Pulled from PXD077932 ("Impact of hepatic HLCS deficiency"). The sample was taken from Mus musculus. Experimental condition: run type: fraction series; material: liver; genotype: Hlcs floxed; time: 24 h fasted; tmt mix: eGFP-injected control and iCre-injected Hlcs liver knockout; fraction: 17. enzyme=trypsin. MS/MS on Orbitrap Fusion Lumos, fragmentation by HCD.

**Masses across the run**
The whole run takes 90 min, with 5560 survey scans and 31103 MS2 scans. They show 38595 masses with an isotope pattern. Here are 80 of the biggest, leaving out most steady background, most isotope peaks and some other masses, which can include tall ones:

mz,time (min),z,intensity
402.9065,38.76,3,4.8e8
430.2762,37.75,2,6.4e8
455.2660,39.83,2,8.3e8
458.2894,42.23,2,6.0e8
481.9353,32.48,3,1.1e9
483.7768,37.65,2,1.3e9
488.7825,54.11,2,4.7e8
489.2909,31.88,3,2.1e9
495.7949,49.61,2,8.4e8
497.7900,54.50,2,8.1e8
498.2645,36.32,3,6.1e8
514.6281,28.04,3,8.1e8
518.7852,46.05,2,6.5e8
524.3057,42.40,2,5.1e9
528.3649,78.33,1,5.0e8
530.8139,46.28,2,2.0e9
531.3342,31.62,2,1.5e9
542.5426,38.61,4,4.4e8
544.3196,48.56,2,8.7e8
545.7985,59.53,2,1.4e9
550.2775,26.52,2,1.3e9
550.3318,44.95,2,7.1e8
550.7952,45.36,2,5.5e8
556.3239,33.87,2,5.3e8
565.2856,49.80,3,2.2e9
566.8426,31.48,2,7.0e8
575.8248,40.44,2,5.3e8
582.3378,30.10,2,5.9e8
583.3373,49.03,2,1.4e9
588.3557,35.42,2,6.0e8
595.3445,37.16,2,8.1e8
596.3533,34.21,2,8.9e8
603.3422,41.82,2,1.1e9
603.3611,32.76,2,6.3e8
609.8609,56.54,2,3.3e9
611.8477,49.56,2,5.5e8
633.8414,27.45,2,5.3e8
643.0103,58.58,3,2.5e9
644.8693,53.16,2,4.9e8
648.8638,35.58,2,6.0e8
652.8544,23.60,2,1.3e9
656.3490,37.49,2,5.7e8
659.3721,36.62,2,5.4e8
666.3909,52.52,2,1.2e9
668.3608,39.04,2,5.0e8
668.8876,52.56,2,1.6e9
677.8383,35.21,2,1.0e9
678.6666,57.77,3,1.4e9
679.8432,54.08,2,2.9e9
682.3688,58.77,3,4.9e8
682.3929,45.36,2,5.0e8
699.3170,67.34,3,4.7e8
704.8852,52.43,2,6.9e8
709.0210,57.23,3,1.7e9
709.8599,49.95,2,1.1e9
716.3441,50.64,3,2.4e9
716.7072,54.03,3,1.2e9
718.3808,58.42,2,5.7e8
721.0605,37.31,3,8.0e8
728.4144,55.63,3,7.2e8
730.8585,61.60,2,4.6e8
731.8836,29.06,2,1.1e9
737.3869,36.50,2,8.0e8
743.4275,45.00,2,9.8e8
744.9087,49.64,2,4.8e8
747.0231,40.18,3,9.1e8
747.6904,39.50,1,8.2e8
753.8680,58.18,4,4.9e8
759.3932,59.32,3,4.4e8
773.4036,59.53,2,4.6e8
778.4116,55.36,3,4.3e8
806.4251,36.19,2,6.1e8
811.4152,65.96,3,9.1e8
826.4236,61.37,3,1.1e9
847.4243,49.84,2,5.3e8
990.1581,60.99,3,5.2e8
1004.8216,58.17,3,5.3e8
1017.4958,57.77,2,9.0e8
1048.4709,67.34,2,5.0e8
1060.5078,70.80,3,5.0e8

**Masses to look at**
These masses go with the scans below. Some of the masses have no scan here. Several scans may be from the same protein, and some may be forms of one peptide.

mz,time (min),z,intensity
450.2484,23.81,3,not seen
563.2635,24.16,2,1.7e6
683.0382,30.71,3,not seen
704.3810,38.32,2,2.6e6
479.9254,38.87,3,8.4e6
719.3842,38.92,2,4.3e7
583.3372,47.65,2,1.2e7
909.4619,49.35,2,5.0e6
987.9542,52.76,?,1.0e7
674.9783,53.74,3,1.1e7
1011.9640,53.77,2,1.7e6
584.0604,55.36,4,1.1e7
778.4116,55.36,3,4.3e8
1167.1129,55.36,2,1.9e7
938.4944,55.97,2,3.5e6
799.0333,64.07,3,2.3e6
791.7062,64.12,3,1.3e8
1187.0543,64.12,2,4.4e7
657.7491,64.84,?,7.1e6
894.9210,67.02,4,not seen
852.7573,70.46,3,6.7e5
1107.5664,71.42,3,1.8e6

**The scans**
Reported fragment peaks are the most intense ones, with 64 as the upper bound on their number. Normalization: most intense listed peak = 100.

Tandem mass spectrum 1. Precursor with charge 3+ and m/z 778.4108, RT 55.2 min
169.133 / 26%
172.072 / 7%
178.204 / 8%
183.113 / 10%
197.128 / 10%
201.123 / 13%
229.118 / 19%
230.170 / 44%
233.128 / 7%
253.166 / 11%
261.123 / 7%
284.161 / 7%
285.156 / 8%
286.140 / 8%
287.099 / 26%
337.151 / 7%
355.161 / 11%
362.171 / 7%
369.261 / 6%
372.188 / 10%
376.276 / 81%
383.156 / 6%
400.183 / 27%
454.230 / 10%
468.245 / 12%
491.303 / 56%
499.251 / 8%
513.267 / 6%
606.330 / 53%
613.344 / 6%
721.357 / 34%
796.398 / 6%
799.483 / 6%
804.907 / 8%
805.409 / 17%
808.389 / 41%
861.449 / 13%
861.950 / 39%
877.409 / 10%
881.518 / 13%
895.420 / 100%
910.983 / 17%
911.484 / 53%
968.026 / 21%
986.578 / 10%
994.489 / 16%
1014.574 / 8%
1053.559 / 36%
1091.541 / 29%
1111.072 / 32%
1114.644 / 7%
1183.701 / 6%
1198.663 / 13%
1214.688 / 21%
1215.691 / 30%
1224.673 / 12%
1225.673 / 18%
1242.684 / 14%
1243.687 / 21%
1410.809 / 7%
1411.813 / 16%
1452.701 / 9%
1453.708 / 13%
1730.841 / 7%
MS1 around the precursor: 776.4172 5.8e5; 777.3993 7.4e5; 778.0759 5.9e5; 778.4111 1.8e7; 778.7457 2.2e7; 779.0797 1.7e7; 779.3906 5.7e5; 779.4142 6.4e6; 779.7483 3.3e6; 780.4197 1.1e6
Annotation: y6 (895.420), y1 (376.276), y2 (491.303), y3 (606.330), intact tag (230.170), y5 (808.389), y4 (721.357), a11 isotope (1215.691), y8 (1091.541), b4 (400.183), int PV-CO (169.133), int DGN (287.099), a11 (1214.688), b11 isotope (1243.687), b2 (229.118), y14 2+ (910.983), y7 (994.489), b11 (1242.684), y13 2+ (861.449), y11 isotope (1453.708), b8 (881.518), a2 (201.123), b11-H2O (1224.673), int PV (197.128), a4 (372.188), y6-H2O (877.409), y11 (1452.701), int GNL (285.156), y12 2+ (804.907), b3 (286.140), int GN (172.072), int PY-CO (233.128), int PY (261.123), int PYT (362.171), int PVS (284.161), b5 (513.267), y12-NH3 2+ (796.398), b4-NH3 (383.156), int VIR (369.261)
Match: IDGNLVIRPYTPVSSDDDK(tmt)
Confidence in the match: very strong
From: NADH-cytochrome b5 reductase 3 (Cyb5r3, Q9DCN2)

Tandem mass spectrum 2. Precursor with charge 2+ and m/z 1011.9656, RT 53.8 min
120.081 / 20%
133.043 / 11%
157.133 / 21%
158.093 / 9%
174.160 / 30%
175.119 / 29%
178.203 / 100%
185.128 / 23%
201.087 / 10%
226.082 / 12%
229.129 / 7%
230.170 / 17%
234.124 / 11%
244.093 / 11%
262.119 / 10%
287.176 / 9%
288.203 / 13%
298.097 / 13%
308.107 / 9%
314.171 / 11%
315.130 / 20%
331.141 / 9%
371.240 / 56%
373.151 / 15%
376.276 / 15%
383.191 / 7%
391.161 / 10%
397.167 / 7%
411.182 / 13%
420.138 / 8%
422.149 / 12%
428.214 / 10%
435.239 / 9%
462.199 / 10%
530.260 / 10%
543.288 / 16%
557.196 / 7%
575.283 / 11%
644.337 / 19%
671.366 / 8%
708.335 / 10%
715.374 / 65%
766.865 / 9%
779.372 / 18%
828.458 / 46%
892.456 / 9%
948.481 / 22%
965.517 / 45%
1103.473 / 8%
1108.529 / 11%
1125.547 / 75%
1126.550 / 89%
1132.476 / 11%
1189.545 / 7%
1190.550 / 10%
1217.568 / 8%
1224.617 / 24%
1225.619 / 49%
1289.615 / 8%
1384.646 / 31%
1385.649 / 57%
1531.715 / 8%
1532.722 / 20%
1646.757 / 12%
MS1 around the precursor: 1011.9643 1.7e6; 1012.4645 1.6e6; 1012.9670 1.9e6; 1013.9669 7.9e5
Annotation: y10-CH4SO isotope (1126.550), y10-CH4SO (1125.547), y7-CH4SO (715.374), y3-CH4SO (371.240), y8-CH4SO (828.458), y9-CH4SO (965.517), y12-CH4SO (1384.646), y1 (175.119), y11-CH4SO (1224.617), b2 (185.128), a2 (157.133), immonium F (120.081), y6-CH4SO (644.337), y7 (779.372), y5-CH4SO (543.288), y2 (288.203), immonium C(cam) (133.043), b3 (314.171), b5 (575.283), y10 isotope (1190.550), y6 (708.335), b4 (428.214), y3 (435.239), y8 (892.456), y1-NH3 (158.093), y13-CH4SO (1531.715), y10 (1189.545)
Match: LAENFC(cam)VC(cam)HLATGDM(ox)LR
Confidence in the match: very strong
From: Adenylate kinase 2, mitochondrial (Ak2, Q9WTP6)

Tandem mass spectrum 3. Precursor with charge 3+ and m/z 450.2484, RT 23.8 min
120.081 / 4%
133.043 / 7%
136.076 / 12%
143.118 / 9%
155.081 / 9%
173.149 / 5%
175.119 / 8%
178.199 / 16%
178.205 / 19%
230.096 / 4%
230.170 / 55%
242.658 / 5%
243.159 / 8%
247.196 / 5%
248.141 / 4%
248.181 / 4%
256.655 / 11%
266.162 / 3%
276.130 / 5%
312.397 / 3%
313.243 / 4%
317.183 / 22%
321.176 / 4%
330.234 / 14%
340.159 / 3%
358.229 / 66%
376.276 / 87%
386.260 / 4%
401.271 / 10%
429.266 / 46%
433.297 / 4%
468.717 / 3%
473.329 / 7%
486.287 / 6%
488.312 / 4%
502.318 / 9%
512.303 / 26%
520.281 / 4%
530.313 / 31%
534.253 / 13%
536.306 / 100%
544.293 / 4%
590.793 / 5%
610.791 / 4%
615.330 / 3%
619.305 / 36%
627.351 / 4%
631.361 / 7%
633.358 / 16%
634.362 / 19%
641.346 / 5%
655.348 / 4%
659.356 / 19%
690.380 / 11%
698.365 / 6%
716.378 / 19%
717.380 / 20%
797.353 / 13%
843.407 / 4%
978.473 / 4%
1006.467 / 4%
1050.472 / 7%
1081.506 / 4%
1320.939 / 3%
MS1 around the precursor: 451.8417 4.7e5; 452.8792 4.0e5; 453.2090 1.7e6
Annotation: y2 (536.306), y1 (376.276), b1 (358.229), intact tag (230.170), b2 (429.266), b3 (530.313), b3-H2O (512.303), y3 2+ (317.183), b5 (716.378), b4 (659.356), y3 (633.358), a1 (330.234), y4 (690.380), a2 (401.271), int GP (155.081), a3 (502.318), a4 (631.361), immonium C(cam) (133.043), b5-H2O (698.365), b4-H2O (641.346)
Match: (tmt)-QATEGPC(cam)K(tmt)
Confidence in the match: very strong
From: Acyl-CoA-binding domain-containing protein 5 (Acbd5, Q5XG73)

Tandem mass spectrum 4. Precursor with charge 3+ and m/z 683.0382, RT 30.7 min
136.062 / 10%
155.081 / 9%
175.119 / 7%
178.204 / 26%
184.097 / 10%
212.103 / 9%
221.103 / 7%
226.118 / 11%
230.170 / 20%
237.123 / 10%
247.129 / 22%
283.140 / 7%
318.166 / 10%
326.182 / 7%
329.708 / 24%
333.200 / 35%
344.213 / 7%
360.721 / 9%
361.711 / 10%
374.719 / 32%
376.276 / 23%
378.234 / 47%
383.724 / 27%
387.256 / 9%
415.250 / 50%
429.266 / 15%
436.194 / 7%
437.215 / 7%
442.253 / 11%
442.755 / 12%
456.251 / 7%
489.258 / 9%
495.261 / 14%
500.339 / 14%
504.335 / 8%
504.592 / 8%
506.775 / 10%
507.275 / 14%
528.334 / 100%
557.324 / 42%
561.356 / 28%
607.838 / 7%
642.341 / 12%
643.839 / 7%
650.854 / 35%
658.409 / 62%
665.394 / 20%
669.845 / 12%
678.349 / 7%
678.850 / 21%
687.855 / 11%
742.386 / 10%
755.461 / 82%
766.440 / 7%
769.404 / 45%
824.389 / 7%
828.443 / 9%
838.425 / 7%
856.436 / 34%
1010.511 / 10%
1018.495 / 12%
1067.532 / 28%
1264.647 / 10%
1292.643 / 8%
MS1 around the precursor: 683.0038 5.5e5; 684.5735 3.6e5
Annotation: y5 (755.461), y4 (658.409), y5 2+ (378.234), b5 (769.404), b3 (557.324), b6 (856.436), y3 (561.356), b9 (1067.532), y4 2+ (329.708), y1 (376.276), intact tag (230.170), b2 (429.266), b8 (1010.511), a11 (1264.647), int PGG (212.103), a6 (828.443), y2 (504.335), b11 (1292.643), int PGGPQ (437.215), b6-H2O (838.425), int GPQ (283.140)
Match: (tmt)-AQQPDSPGGPQPPGQK(tmt)
Confidence in the match: very strong
From: Intracellular hyaluronan-binding protein 4 (Habp4, Q9JKS5)

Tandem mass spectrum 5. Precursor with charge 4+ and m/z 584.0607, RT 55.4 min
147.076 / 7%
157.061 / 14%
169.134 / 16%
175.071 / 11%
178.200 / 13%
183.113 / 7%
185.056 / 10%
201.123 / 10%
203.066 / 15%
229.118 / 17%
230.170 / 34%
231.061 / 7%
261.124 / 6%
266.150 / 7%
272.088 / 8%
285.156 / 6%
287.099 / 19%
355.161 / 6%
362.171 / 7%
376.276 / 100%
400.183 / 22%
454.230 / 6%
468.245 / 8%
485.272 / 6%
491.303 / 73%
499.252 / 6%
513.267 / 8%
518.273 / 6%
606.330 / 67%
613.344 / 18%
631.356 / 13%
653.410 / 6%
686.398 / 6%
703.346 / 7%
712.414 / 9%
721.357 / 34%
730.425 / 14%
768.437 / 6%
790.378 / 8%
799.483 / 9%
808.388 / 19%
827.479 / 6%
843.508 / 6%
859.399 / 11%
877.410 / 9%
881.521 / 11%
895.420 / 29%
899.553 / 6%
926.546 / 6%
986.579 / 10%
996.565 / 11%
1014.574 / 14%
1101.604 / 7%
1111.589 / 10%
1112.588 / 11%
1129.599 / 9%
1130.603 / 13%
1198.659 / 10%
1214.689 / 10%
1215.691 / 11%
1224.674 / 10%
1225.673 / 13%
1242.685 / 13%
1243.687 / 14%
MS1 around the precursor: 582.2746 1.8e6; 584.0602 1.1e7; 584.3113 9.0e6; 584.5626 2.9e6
Same neutral mass as scan 1, at another charge and at about the same time. The peaks in common include that scan's b8, b11, y1, y2, y3, y4, y5 and y6.
Annotation: y1 (376.276), y2 (491.303), y3 (606.330), y4 (721.357), intact tag (230.170), y6 (895.420), b4 (400.183), int DGN (287.099), y5 (808.388), b2 (229.118), int SD (203.066), b11 isotope (1243.687), int SS-H2O (157.061), b11 (1242.685), b11-H2O isotope (1225.673), int SS (175.071), a11 isotope (1215.691), b8 (881.521), int SD-H2O (185.056), a2 (201.123), a11 (1214.689), b11-H2O (1224.674), y6-H2O (877.410), y5-H2O (790.378), b5 (513.267), y4-H2O (703.346), int SS-CO (147.076), int DD (231.061), int PYT (362.171), int GNL (285.156), int RPYT (518.273), int PY (261.124), a5 (485.272)
Match: IDGNLVIRPYTPVSSDDDK(tmt)
Confidence in the match: very strong
From: NADH-cytochrome b5 reductase 3 (Cyb5r3, Q9DCN2)

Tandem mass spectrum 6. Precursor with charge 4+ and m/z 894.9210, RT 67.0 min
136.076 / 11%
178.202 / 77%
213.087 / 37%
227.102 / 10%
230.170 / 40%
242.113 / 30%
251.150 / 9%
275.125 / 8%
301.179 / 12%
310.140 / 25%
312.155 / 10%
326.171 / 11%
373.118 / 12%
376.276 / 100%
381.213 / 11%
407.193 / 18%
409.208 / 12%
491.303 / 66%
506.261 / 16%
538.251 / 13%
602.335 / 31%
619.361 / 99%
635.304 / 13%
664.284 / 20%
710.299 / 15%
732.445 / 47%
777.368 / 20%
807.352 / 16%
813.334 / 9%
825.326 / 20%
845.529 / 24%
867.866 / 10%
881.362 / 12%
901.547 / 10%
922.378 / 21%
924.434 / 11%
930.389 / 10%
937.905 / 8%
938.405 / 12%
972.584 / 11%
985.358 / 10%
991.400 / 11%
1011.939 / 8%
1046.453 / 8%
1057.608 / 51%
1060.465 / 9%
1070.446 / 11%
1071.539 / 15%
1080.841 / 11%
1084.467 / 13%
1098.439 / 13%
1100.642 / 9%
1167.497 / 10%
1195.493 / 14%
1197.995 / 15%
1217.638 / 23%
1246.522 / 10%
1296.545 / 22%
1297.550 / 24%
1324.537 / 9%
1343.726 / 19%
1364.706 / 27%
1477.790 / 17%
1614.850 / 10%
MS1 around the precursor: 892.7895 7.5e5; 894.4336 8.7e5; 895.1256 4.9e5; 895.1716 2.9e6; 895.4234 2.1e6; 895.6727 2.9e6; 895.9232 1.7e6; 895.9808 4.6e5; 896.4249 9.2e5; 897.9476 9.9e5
Annotation: y1 (376.276), y3 (619.361), y2 (491.303), y7 (1057.608), y4 (732.445), intact tag (230.170), int PD (213.087), y3-NH3 (602.335), b2 (242.113), y9 (1364.706), int PPD (310.140), y5 (845.529), y8 (1217.638), int PEYHH (664.284), int PEYHHL (777.368), int PPPD (407.193), y10 (1477.790), int PPPDV (506.261), int PPDVE (538.251), int PPPDVE (635.304), int PPDV (409.208), int C(cam)PD (373.118), y3-H2O 2+ (301.179), int PDL (326.171), immonium Y (136.076), int PE (227.102), y11 (1614.850), int PDV (312.155), int HL (251.150), int HH (275.125)
Match: (ac)-AQPPPDVEGDDC(cam)LPEYHHLFC(cam)PDLLQDK(tmt)
Confidence in the match: strong
From: Peroxisomal 2,4-dienoyl-CoA reductase [(3E)-enoyl-CoA-producing] (Decr2, Q9WV68)

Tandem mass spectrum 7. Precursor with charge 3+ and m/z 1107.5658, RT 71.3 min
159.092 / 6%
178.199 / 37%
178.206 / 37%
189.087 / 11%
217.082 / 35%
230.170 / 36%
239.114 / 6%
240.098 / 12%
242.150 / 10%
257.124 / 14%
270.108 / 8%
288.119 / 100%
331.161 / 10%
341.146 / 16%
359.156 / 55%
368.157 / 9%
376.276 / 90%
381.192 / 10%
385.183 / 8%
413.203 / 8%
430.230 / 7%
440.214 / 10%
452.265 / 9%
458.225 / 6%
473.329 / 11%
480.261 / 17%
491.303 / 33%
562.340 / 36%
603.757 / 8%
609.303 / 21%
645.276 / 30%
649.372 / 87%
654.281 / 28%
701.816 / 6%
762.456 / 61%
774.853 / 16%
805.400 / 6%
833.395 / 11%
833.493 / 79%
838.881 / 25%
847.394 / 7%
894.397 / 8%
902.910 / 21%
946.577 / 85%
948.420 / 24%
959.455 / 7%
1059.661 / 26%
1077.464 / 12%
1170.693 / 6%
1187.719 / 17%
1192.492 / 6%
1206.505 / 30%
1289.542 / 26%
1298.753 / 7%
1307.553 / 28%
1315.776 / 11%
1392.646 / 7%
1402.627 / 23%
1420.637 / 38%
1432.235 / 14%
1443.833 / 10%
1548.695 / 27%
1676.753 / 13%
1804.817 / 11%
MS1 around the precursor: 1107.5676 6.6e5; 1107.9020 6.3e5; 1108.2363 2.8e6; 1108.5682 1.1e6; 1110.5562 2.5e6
Annotation: b3 (288.119), y1 (376.276), y4 (649.372), y7 (946.577), y6 (833.493), y5 (762.456), b4 (359.156), intact tag (230.170), y3 (562.340), b2 (217.082), y2 (491.303), y8 (1059.661), int PPWVE (609.303), int VPPW (480.261), y9 (1187.719), b4-H2O (341.146), int QQ (257.124), y23 2+ (1432.235), a2 (189.087), y10 (1315.776), int IQ (242.150), b5-H2O (440.214), a4 (331.161), int PPW (381.192), y11 (1443.833), b3-H2O (270.108), int QQQ (385.183), a5 (430.230), y10-NH3 (1298.753), immonium W (159.092), b5 (458.225), y9-NH3 (1170.693)
Match: SEAAVPPWVESHDEETIQQQILALSADK(tmt)
Confidence in the match: very strong
From: Synapse-associated protein 1 (Syap1, Q9D5V6)

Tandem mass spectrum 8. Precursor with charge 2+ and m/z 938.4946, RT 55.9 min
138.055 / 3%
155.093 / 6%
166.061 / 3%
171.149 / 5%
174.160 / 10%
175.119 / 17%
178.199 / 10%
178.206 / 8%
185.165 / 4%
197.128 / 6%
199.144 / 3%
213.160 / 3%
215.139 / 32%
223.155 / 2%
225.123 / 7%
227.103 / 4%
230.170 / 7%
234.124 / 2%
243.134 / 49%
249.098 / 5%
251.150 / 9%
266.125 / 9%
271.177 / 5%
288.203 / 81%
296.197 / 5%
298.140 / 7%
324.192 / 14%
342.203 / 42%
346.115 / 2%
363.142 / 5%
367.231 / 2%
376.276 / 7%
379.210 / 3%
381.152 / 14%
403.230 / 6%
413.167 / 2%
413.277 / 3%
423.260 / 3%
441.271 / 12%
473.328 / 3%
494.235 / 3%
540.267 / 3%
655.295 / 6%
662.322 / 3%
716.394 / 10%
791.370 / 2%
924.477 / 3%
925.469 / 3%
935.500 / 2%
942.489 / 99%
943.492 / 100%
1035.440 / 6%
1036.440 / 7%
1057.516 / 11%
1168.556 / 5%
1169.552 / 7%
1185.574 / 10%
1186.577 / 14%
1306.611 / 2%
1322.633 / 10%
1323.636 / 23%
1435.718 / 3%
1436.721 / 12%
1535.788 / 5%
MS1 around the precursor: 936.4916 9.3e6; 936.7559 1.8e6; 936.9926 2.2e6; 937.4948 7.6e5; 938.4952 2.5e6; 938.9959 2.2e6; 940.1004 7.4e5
Annotation: y8 isotope (943.492), y8 (942.489), y2 (288.203), b2 (243.134), b3 (342.203), a2 (215.139), y1 (175.119), int HQD (381.152), b3-H2O (324.192), y10 isotope (1186.577), b4 (441.271), y9 (1057.516), y6 (716.394), y11 (1322.633), y10 (1185.574), int IH (251.150), int HQ (266.125), int PEA (298.140), b2-H2O (225.123), y10-NH3 isotope (1169.552), int PEALED (655.295), y3 (403.230), y2-NH3 (271.177), y10-NH3 (1168.556), int VV-CO (171.149), int PE (227.103), int IV-CO (185.165), int IHQD (494.235), b4-H2O (423.260), y12 (1435.718), int VV (199.144), int PEALE (540.267), int IV (213.160), a4 (413.277), y8-NH3 (925.469), y8-H2O (924.477), int IHQ (379.210), int DPEA (413.167), int IH-CO (223.155)
Match: EIVVIHQDPEALEDIR
Confidence in the match: very strong
From: Isoleucine--tRNA ligase, cytoplasmic (Iars1, Q8BU30)

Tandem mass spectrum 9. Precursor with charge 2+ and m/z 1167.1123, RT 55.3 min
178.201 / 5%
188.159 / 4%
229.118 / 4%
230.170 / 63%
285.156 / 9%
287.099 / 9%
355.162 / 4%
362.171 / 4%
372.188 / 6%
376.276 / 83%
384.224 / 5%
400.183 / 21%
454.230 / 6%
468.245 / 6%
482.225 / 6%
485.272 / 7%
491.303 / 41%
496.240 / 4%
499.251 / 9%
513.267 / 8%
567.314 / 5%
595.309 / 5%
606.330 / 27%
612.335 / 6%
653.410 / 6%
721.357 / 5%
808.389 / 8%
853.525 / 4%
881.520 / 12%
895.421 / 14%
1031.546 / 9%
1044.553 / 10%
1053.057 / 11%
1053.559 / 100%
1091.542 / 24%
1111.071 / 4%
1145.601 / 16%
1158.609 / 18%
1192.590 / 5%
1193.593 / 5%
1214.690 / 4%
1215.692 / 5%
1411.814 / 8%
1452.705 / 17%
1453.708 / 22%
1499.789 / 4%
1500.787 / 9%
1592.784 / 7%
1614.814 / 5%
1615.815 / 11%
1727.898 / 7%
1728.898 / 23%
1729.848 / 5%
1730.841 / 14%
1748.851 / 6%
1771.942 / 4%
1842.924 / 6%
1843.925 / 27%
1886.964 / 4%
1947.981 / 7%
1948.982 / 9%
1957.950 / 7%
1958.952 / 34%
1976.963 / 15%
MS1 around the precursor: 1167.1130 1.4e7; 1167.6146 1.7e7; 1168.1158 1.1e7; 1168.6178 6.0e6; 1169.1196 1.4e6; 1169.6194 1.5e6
The same neutral mass as scan 1, in a different charge state and at about the same time. Shared peaks include that scan's y1, y2, y3, y4, y5, y6, y8 and y11.
Annotation: y1 (376.276), intact tag (230.170), y2 (491.303), y3 (606.330), y8 (1091.542), y11 isotope (1453.708), b4 (400.183), parent-NH3 2+ (1158.609), y11 (1452.705), y6 (895.421), b8 (881.520), y17 2+ (1053.057), y17-NH3 2+ (1044.553), int GNL (285.156), int DGN (287.099), b5 (513.267), y5 (808.389), b16 (1727.898), b18 (1957.950), a5 (485.272), b17 (1842.924), b6 (612.335), a4 (372.188), y9 isotope (1193.593), b6-NH3 (595.309), int GNLV (384.224), y9 (1192.590), y4 (721.357), b5-NH3 (496.240), a8 (853.525), int PYT (362.171), b2 (229.118)
Match: IDGNLVIRPYTPVSSDDDK(tmt)
Confidence in the match: very strong
From: NADH-cytochrome b5 reductase 3 (Cyb5r3, Q9DCN2)

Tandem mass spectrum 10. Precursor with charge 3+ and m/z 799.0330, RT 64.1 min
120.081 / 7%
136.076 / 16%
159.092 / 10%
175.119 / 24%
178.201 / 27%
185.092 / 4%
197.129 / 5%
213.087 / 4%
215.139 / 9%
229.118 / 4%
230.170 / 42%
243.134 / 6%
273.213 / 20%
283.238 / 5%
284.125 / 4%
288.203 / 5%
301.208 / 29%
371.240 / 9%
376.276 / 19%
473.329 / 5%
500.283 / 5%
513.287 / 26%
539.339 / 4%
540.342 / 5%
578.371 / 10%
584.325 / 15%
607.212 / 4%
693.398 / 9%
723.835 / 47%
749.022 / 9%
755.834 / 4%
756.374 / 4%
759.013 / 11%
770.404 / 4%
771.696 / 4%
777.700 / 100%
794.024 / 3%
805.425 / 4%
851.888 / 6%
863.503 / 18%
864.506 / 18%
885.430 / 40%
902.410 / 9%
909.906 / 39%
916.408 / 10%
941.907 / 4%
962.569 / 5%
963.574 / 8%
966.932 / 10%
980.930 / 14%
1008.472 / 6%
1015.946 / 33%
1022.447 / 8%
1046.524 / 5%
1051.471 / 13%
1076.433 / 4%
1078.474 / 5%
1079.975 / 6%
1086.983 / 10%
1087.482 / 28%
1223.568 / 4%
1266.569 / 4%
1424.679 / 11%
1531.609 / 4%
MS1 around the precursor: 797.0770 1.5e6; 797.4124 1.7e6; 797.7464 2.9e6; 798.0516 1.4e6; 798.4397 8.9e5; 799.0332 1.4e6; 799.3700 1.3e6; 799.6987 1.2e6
Annotation: parent-CH4SO 3+ (777.700), y12-CH4SO 2+ (723.835), intact tag (230.170), b6 (885.430), y15-CH4SO 2+ (909.906), b1 (301.208), b3 (513.287), y1 (175.119), a1 (273.213), immonium Y (136.076), b4 (584.325), immonium W (159.092), y3-CH4SO (371.240), immonium F (120.081), y4-CH4SO (500.283), y2 (288.203), int PDA (284.125), y15 2+ (941.907), y12 2+ (755.834), b5 (770.404)
Match: (tmt)-APDAWDYSQGFVNEEM(ox)IR and a sodium ion in place of a proton (+21.982 Da), position not fixed by the fragments
Confidence in the match: weak
From: NADH-cytochrome b5 reductase 3 (Cyb5r3, Q9DCN2), if the peptide is right

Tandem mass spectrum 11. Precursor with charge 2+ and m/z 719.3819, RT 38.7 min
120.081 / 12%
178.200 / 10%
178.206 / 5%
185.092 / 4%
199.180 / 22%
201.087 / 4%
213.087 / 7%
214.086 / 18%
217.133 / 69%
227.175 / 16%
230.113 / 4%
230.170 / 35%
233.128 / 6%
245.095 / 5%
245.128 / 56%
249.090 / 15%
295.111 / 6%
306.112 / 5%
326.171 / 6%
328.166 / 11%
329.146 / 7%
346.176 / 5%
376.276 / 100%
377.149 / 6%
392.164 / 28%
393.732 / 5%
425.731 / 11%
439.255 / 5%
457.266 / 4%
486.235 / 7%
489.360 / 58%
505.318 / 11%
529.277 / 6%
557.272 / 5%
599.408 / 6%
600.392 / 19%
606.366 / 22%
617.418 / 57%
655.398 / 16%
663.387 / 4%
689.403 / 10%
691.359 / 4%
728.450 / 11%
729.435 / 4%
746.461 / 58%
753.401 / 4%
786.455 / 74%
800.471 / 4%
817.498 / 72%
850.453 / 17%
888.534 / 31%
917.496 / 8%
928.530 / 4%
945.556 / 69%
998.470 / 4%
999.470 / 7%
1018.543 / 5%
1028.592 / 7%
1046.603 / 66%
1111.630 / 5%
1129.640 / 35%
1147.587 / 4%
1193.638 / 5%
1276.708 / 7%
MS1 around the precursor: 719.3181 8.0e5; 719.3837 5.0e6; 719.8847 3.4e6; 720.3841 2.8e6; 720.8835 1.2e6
Annotation: y1 (376.276), y5-CH4SO (786.455), intact tag (230.170), a2 (199.180), y3 (606.366), y5 (850.453), b2 (227.175), y5 2+ (425.731), y2 (505.318), y4-CH4SO (689.403), y6-CH4SO (917.496), y5-CH4SO 2+ (393.732), y7-CH4SO (1018.543), b4-H2O (439.255), y4 (753.401), b4 (457.266), y8-CH4SO (1147.587)
Match: IIETMPM(ox)TEK(tmt)
Confidence in the match: very strong
From: Acyl-CoA-binding domain-containing protein 5 (Acbd5, Q5XG73)

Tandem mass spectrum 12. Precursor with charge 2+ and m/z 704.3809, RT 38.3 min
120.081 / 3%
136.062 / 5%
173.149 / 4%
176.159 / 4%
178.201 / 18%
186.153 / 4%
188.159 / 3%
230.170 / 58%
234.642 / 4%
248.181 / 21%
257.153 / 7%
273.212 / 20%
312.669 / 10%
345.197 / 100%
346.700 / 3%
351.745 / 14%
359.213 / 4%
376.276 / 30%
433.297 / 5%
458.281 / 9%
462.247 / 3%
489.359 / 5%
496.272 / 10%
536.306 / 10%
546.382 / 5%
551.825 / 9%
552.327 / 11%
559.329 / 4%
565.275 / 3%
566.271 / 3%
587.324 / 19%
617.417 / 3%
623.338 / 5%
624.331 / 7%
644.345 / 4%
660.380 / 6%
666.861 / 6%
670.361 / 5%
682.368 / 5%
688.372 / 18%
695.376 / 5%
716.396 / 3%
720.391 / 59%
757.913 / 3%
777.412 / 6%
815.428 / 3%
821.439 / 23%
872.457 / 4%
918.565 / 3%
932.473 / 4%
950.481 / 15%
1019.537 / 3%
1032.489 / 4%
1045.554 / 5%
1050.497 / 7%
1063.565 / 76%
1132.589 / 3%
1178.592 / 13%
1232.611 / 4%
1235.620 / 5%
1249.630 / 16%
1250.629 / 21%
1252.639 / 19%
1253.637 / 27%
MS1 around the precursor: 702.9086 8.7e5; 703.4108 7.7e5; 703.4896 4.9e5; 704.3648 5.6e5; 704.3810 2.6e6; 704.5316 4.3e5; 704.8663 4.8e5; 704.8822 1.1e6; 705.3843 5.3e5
Annotation: b1 (345.197), y7 (1063.565), y4 (720.391), intact tag (230.170), y1 (376.276), y5 (821.439), b3 (587.324), b4 (688.372), y6 (950.481), y2 (536.306), b2 (458.281), a4 (660.380), parent-H2O 2+ (695.376), y3 (623.338), b4-H2O (670.361), y7-H2O (1045.554), a3 (559.329), y6-H2O (932.473), b6 (872.457), b7 (1032.489)
Match: (tmt)-N(deam)LETPSC(cam)K(tmt)
Confidence in the match: very strong
From: Adenylate kinase 2, mitochondrial (Ak2, Q9WTP6)

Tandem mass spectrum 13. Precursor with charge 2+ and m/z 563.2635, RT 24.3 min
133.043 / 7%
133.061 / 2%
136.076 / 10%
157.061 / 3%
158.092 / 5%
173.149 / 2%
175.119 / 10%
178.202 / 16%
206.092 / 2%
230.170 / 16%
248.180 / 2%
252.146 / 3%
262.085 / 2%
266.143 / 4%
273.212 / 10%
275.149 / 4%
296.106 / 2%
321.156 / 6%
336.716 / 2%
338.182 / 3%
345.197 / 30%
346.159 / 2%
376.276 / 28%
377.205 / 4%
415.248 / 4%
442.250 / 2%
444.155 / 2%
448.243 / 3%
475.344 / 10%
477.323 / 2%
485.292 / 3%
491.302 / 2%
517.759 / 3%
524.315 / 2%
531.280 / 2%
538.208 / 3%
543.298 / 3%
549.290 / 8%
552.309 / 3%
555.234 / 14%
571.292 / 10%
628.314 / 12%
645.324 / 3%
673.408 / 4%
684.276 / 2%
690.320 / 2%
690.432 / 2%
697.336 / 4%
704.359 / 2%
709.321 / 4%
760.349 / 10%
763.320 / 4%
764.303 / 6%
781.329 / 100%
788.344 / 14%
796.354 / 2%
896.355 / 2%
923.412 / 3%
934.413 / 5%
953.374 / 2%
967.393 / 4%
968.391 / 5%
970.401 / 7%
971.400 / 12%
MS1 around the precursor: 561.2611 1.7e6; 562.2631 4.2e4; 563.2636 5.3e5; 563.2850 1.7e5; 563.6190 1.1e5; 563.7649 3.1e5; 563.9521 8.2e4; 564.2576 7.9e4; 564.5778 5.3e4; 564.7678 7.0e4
Annotation: y6 (781.329), b1 (345.197), intact tag (230.170), b5 (788.344), y4 (555.234), b4 (628.314), y1 (175.119), b3 (571.292), immonium Y (136.076), a5 (760.349), immonium C(cam) (133.043), y6-NH3 (764.303), y2-NH3 (321.156), y1-NH3 (158.092), y6-H2O (763.320), y2 (338.182), a3 (543.298), y4-NH3 (538.208), y5 (684.276), b2 (442.250), int PEGC(cam) (444.155)
Match: (tmt)-DPEGC(cam)YR
Confidence in the match: very strong
From: Cytochrome c oxidase assembly factor 7 (Coa7, Q921H9)
Likely interfering peptide: (tmt)-M(ox)ATC(cam)SSDQSVK(tmt), charge 3, m/z 563.29; its peaks: y1 (376.276), b2 (448.243), y2 (475.344), b3 (549.290), y4 (690.432), b4 (709.321), b5 (796.354)

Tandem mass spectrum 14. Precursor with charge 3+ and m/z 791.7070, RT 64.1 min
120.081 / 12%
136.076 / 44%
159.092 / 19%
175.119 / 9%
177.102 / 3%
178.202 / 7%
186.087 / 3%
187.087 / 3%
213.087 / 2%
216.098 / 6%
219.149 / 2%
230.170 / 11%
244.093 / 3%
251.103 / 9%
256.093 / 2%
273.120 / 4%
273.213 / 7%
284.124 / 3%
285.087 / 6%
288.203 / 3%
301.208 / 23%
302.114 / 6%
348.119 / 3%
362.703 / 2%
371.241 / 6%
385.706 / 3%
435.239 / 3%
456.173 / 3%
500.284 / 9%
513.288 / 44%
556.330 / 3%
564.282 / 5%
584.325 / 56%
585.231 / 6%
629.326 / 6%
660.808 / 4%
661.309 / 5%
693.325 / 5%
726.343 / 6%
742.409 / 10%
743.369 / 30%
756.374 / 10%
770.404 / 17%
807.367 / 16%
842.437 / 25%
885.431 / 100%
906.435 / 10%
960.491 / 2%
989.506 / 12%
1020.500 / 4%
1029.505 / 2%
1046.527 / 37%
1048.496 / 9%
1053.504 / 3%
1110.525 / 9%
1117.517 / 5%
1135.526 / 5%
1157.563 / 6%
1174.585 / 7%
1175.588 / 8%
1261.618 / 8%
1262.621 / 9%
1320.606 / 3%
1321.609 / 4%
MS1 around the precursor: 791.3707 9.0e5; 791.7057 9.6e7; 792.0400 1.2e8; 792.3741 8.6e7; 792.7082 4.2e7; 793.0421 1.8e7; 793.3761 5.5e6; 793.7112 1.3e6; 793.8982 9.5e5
Annotation: b6 (885.431), b4 (584.325), immonium Y (136.076), b3 (513.288), y9-CH4SO (1046.527), y6-CH4SO (743.369), y7-CH4SO (842.437), b1 (301.208), immonium W (159.092), b5 (770.404), y6 (807.367), y8-CH4SO (989.506), immonium F (120.081), intact tag (230.170), y7 (906.435), a5 (742.409), b7 (1048.496), y11-CH4SO isotope (1262.621), y1 (175.119), int YS (251.103), y4-CH4SO (500.284), y9 (1110.525), y10-CH4SO isotope (1175.588), y11-CH4SO (1261.618), a1 (273.213), y10-CH4SO (1174.585), y3-CH4SO (371.241), int WD (302.114), y5-CH4SO (629.326), int SQ (216.098), int PDAWD (585.231), b8-H2O (1117.517), y4 (564.282), b8 (1135.526), y5 (693.325), int SQG (273.120), a7 (1020.500), b10 isotope (1321.609), y2 (288.203), a4 (556.330), int NE (244.093), b10 (1320.606), y3 (435.239), y8 (1053.504), int PDA (284.124), int QG (186.087), int PD (213.087)
Match: (tmt)-APDAWDYSQGFVNEEM(ox)IR
Confidence in the match: very strong
From: NADH-cytochrome b5 reductase 3 (Cyb5r3, Q9DCN2)

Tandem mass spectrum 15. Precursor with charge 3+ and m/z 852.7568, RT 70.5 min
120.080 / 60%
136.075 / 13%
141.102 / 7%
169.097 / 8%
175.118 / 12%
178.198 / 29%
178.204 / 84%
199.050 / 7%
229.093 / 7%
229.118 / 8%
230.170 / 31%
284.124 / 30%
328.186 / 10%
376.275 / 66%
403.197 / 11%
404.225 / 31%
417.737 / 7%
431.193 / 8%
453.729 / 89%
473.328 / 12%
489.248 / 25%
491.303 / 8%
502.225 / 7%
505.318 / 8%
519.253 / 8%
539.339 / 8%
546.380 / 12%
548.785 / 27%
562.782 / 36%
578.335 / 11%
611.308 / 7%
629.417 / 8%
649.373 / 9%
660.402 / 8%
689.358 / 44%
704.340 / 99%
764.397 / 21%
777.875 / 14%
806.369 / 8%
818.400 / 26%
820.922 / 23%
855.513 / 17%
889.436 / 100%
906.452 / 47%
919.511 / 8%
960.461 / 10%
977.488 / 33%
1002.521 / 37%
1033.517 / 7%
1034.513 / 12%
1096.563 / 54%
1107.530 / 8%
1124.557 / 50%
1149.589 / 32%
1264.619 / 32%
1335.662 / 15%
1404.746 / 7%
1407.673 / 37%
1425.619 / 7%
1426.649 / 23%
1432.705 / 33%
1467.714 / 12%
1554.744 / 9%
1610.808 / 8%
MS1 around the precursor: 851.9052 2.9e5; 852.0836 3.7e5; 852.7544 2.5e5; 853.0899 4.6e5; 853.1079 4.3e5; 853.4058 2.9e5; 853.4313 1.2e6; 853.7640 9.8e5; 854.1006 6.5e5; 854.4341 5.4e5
Annotation: y8 (889.436), b10 2+ (704.340), b5 2+ (453.729), immonium F (120.080), a7 (1096.563), b7 (1124.557), b5 (906.452), y6 (689.358), b10 (1407.673), y9 (1002.521), b7 2+ (562.782), y13 (1432.705), b6 (977.488), y11 (1264.619), y10 (1149.589), y3 (404.225), intact tag (230.170), int PAD (284.124), y7 (818.400), b6 2+ (489.248), y12 (1335.662), b11 2+ (777.875), y1 (175.118), b6-NH3 (960.461), b11 (1554.744), int PA (169.097), b7-NH3 (1107.530), int ID (229.118), y4 (519.253), int DAFP (431.193), b8 2+ (611.308), int PA-CO (141.102), y4-NH3 (502.225)
Match: (tmt)-REFEDAFPADFIAEGIDQTR
Confidence in the match: very strong
From: Isoleucine--tRNA ligase, cytoplasmic (Iars1, Q8BU30)

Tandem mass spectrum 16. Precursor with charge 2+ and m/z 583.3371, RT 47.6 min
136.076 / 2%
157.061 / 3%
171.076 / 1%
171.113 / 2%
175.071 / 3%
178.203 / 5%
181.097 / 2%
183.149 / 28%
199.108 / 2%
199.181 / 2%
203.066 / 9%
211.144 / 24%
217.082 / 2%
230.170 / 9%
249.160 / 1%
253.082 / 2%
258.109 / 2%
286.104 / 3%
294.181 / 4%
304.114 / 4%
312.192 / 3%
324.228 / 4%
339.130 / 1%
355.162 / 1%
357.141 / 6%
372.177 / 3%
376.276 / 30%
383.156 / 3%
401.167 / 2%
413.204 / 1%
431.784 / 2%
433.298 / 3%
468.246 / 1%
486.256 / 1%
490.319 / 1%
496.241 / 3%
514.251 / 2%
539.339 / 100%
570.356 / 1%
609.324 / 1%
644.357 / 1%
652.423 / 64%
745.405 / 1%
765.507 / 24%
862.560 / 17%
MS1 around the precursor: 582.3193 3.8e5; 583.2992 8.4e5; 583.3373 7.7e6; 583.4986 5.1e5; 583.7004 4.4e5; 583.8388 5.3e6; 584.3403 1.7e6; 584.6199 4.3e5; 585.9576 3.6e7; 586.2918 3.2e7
Annotation: y2 (539.339), y3 (652.423), y1 (376.276), int PL-CO (183.149), y4 (765.507), int PL (211.144), y5 (862.560), intact tag (230.170), b2 (203.066), int TPL-H2O (294.181), int PLI (324.228), b3 (304.114), int TPL (312.192), a2 (175.071), b5-H2O (496.241), b3-H2O (286.104), b4-H2O (383.156), immonium Y (136.076), int TP (199.108), b4 (401.167), b5 (514.251), y5 2+ (431.784), int TP-H2O (181.097), int TP-CO (171.113), int DT (217.082), a5 (486.256), b6-H2O (609.324)
Match: SDTPLIYK(tmt)
Confidence in the match: very strong
From: Isoleucine--tRNA ligase, cytoplasmic (Iars1, Q8BU30)

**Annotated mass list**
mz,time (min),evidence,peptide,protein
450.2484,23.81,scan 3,(tmt)-QATEGPC(cam)K(tmt),Acbd5
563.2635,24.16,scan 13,(tmt)-DPEGC(cam)YR,Coa7
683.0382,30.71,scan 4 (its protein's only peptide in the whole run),(tmt)-AQQPDSPGGPQPPGQK(tmt),Habp4 (rests on one peptide)
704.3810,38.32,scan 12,(tmt)-N(deam)LETPSC(cam)K(tmt),Ak2
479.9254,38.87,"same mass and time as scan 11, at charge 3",IIETMPM(ox)TEK(tmt),Acbd5
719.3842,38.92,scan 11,IIETMPM(ox)TEK(tmt),Acbd5
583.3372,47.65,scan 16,SDTPLIYK(tmt),Iars1
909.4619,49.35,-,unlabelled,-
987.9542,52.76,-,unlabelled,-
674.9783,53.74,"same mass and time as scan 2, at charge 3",LAENFC(cam)VC(cam)HLATGDM(ox)LR,Ak2
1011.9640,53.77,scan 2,LAENFC(cam)VC(cam)HLATGDM(ox)LR,Ak2
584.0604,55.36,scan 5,IDGNLVIRPYTPVSSDDDK(tmt),Cyb5r3
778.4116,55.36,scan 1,IDGNLVIRPYTPVSSDDDK(tmt),Cyb5r3
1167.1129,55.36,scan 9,IDGNLVIRPYTPVSSDDDK(tmt),Cyb5r3
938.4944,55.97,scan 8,EIVVIHQDPEALEDIR,Iars1
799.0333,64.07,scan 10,"(tmt)-APDAWDYSQGFVNEEM(ox)IR, carrying a sodium ion in place of a proton (+21.982 Da) at an undetermined site (only a guess)","Cyb5r3, if the peptide is right"
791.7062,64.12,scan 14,(tmt)-APDAWDYSQGFVNEEM(ox)IR,Cyb5r3
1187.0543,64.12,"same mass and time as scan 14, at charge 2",(tmt)-APDAWDYSQGFVNEEM(ox)IR,Cyb5r3
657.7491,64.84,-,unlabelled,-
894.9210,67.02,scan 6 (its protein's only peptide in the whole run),(ac)-AQPPPDVEGDDC(cam)LPEYHHLFC(cam)PDLLQDK(tmt),Decr2 (rests on one peptide)
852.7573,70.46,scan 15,(tmt)-REFEDAFPADFIAEGIDQTR,Iars1
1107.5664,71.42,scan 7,SEAAVPPWVESHDEETIQQQILALSADK(tmt),Syap1

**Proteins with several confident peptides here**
- Scans 1, 5, 9 and 14: 2 peptides of NADH-cytochrome b5 reductase 3 (Cyb5r3, Q9DCN2). These scans cover residues 85-103 and 242-259 of its 301 residues. Scan 10 may belong here too.
- Scans 2 and 12: 2 peptides of Adenylate kinase 2, mitochondrial (Ak2, Q9WTP6). These scans cover residues 35-51 and 86-93 of its 239 residues.
- Scans 3 and 11: 2 peptides of Acyl-CoA-binding domain-containing protein 5 (Acbd5, Q5XG73). These scans cover residues 80-87 and 127-136 of its 508 residues.
- Scans 8, 15 and 16: 3 peptides of Isoleucine--tRNA ligase, cytoplasmic (Iars1, Q8BU30). These scans cover residues 403-410, 546-565 and 849-864 of its 1262 residues.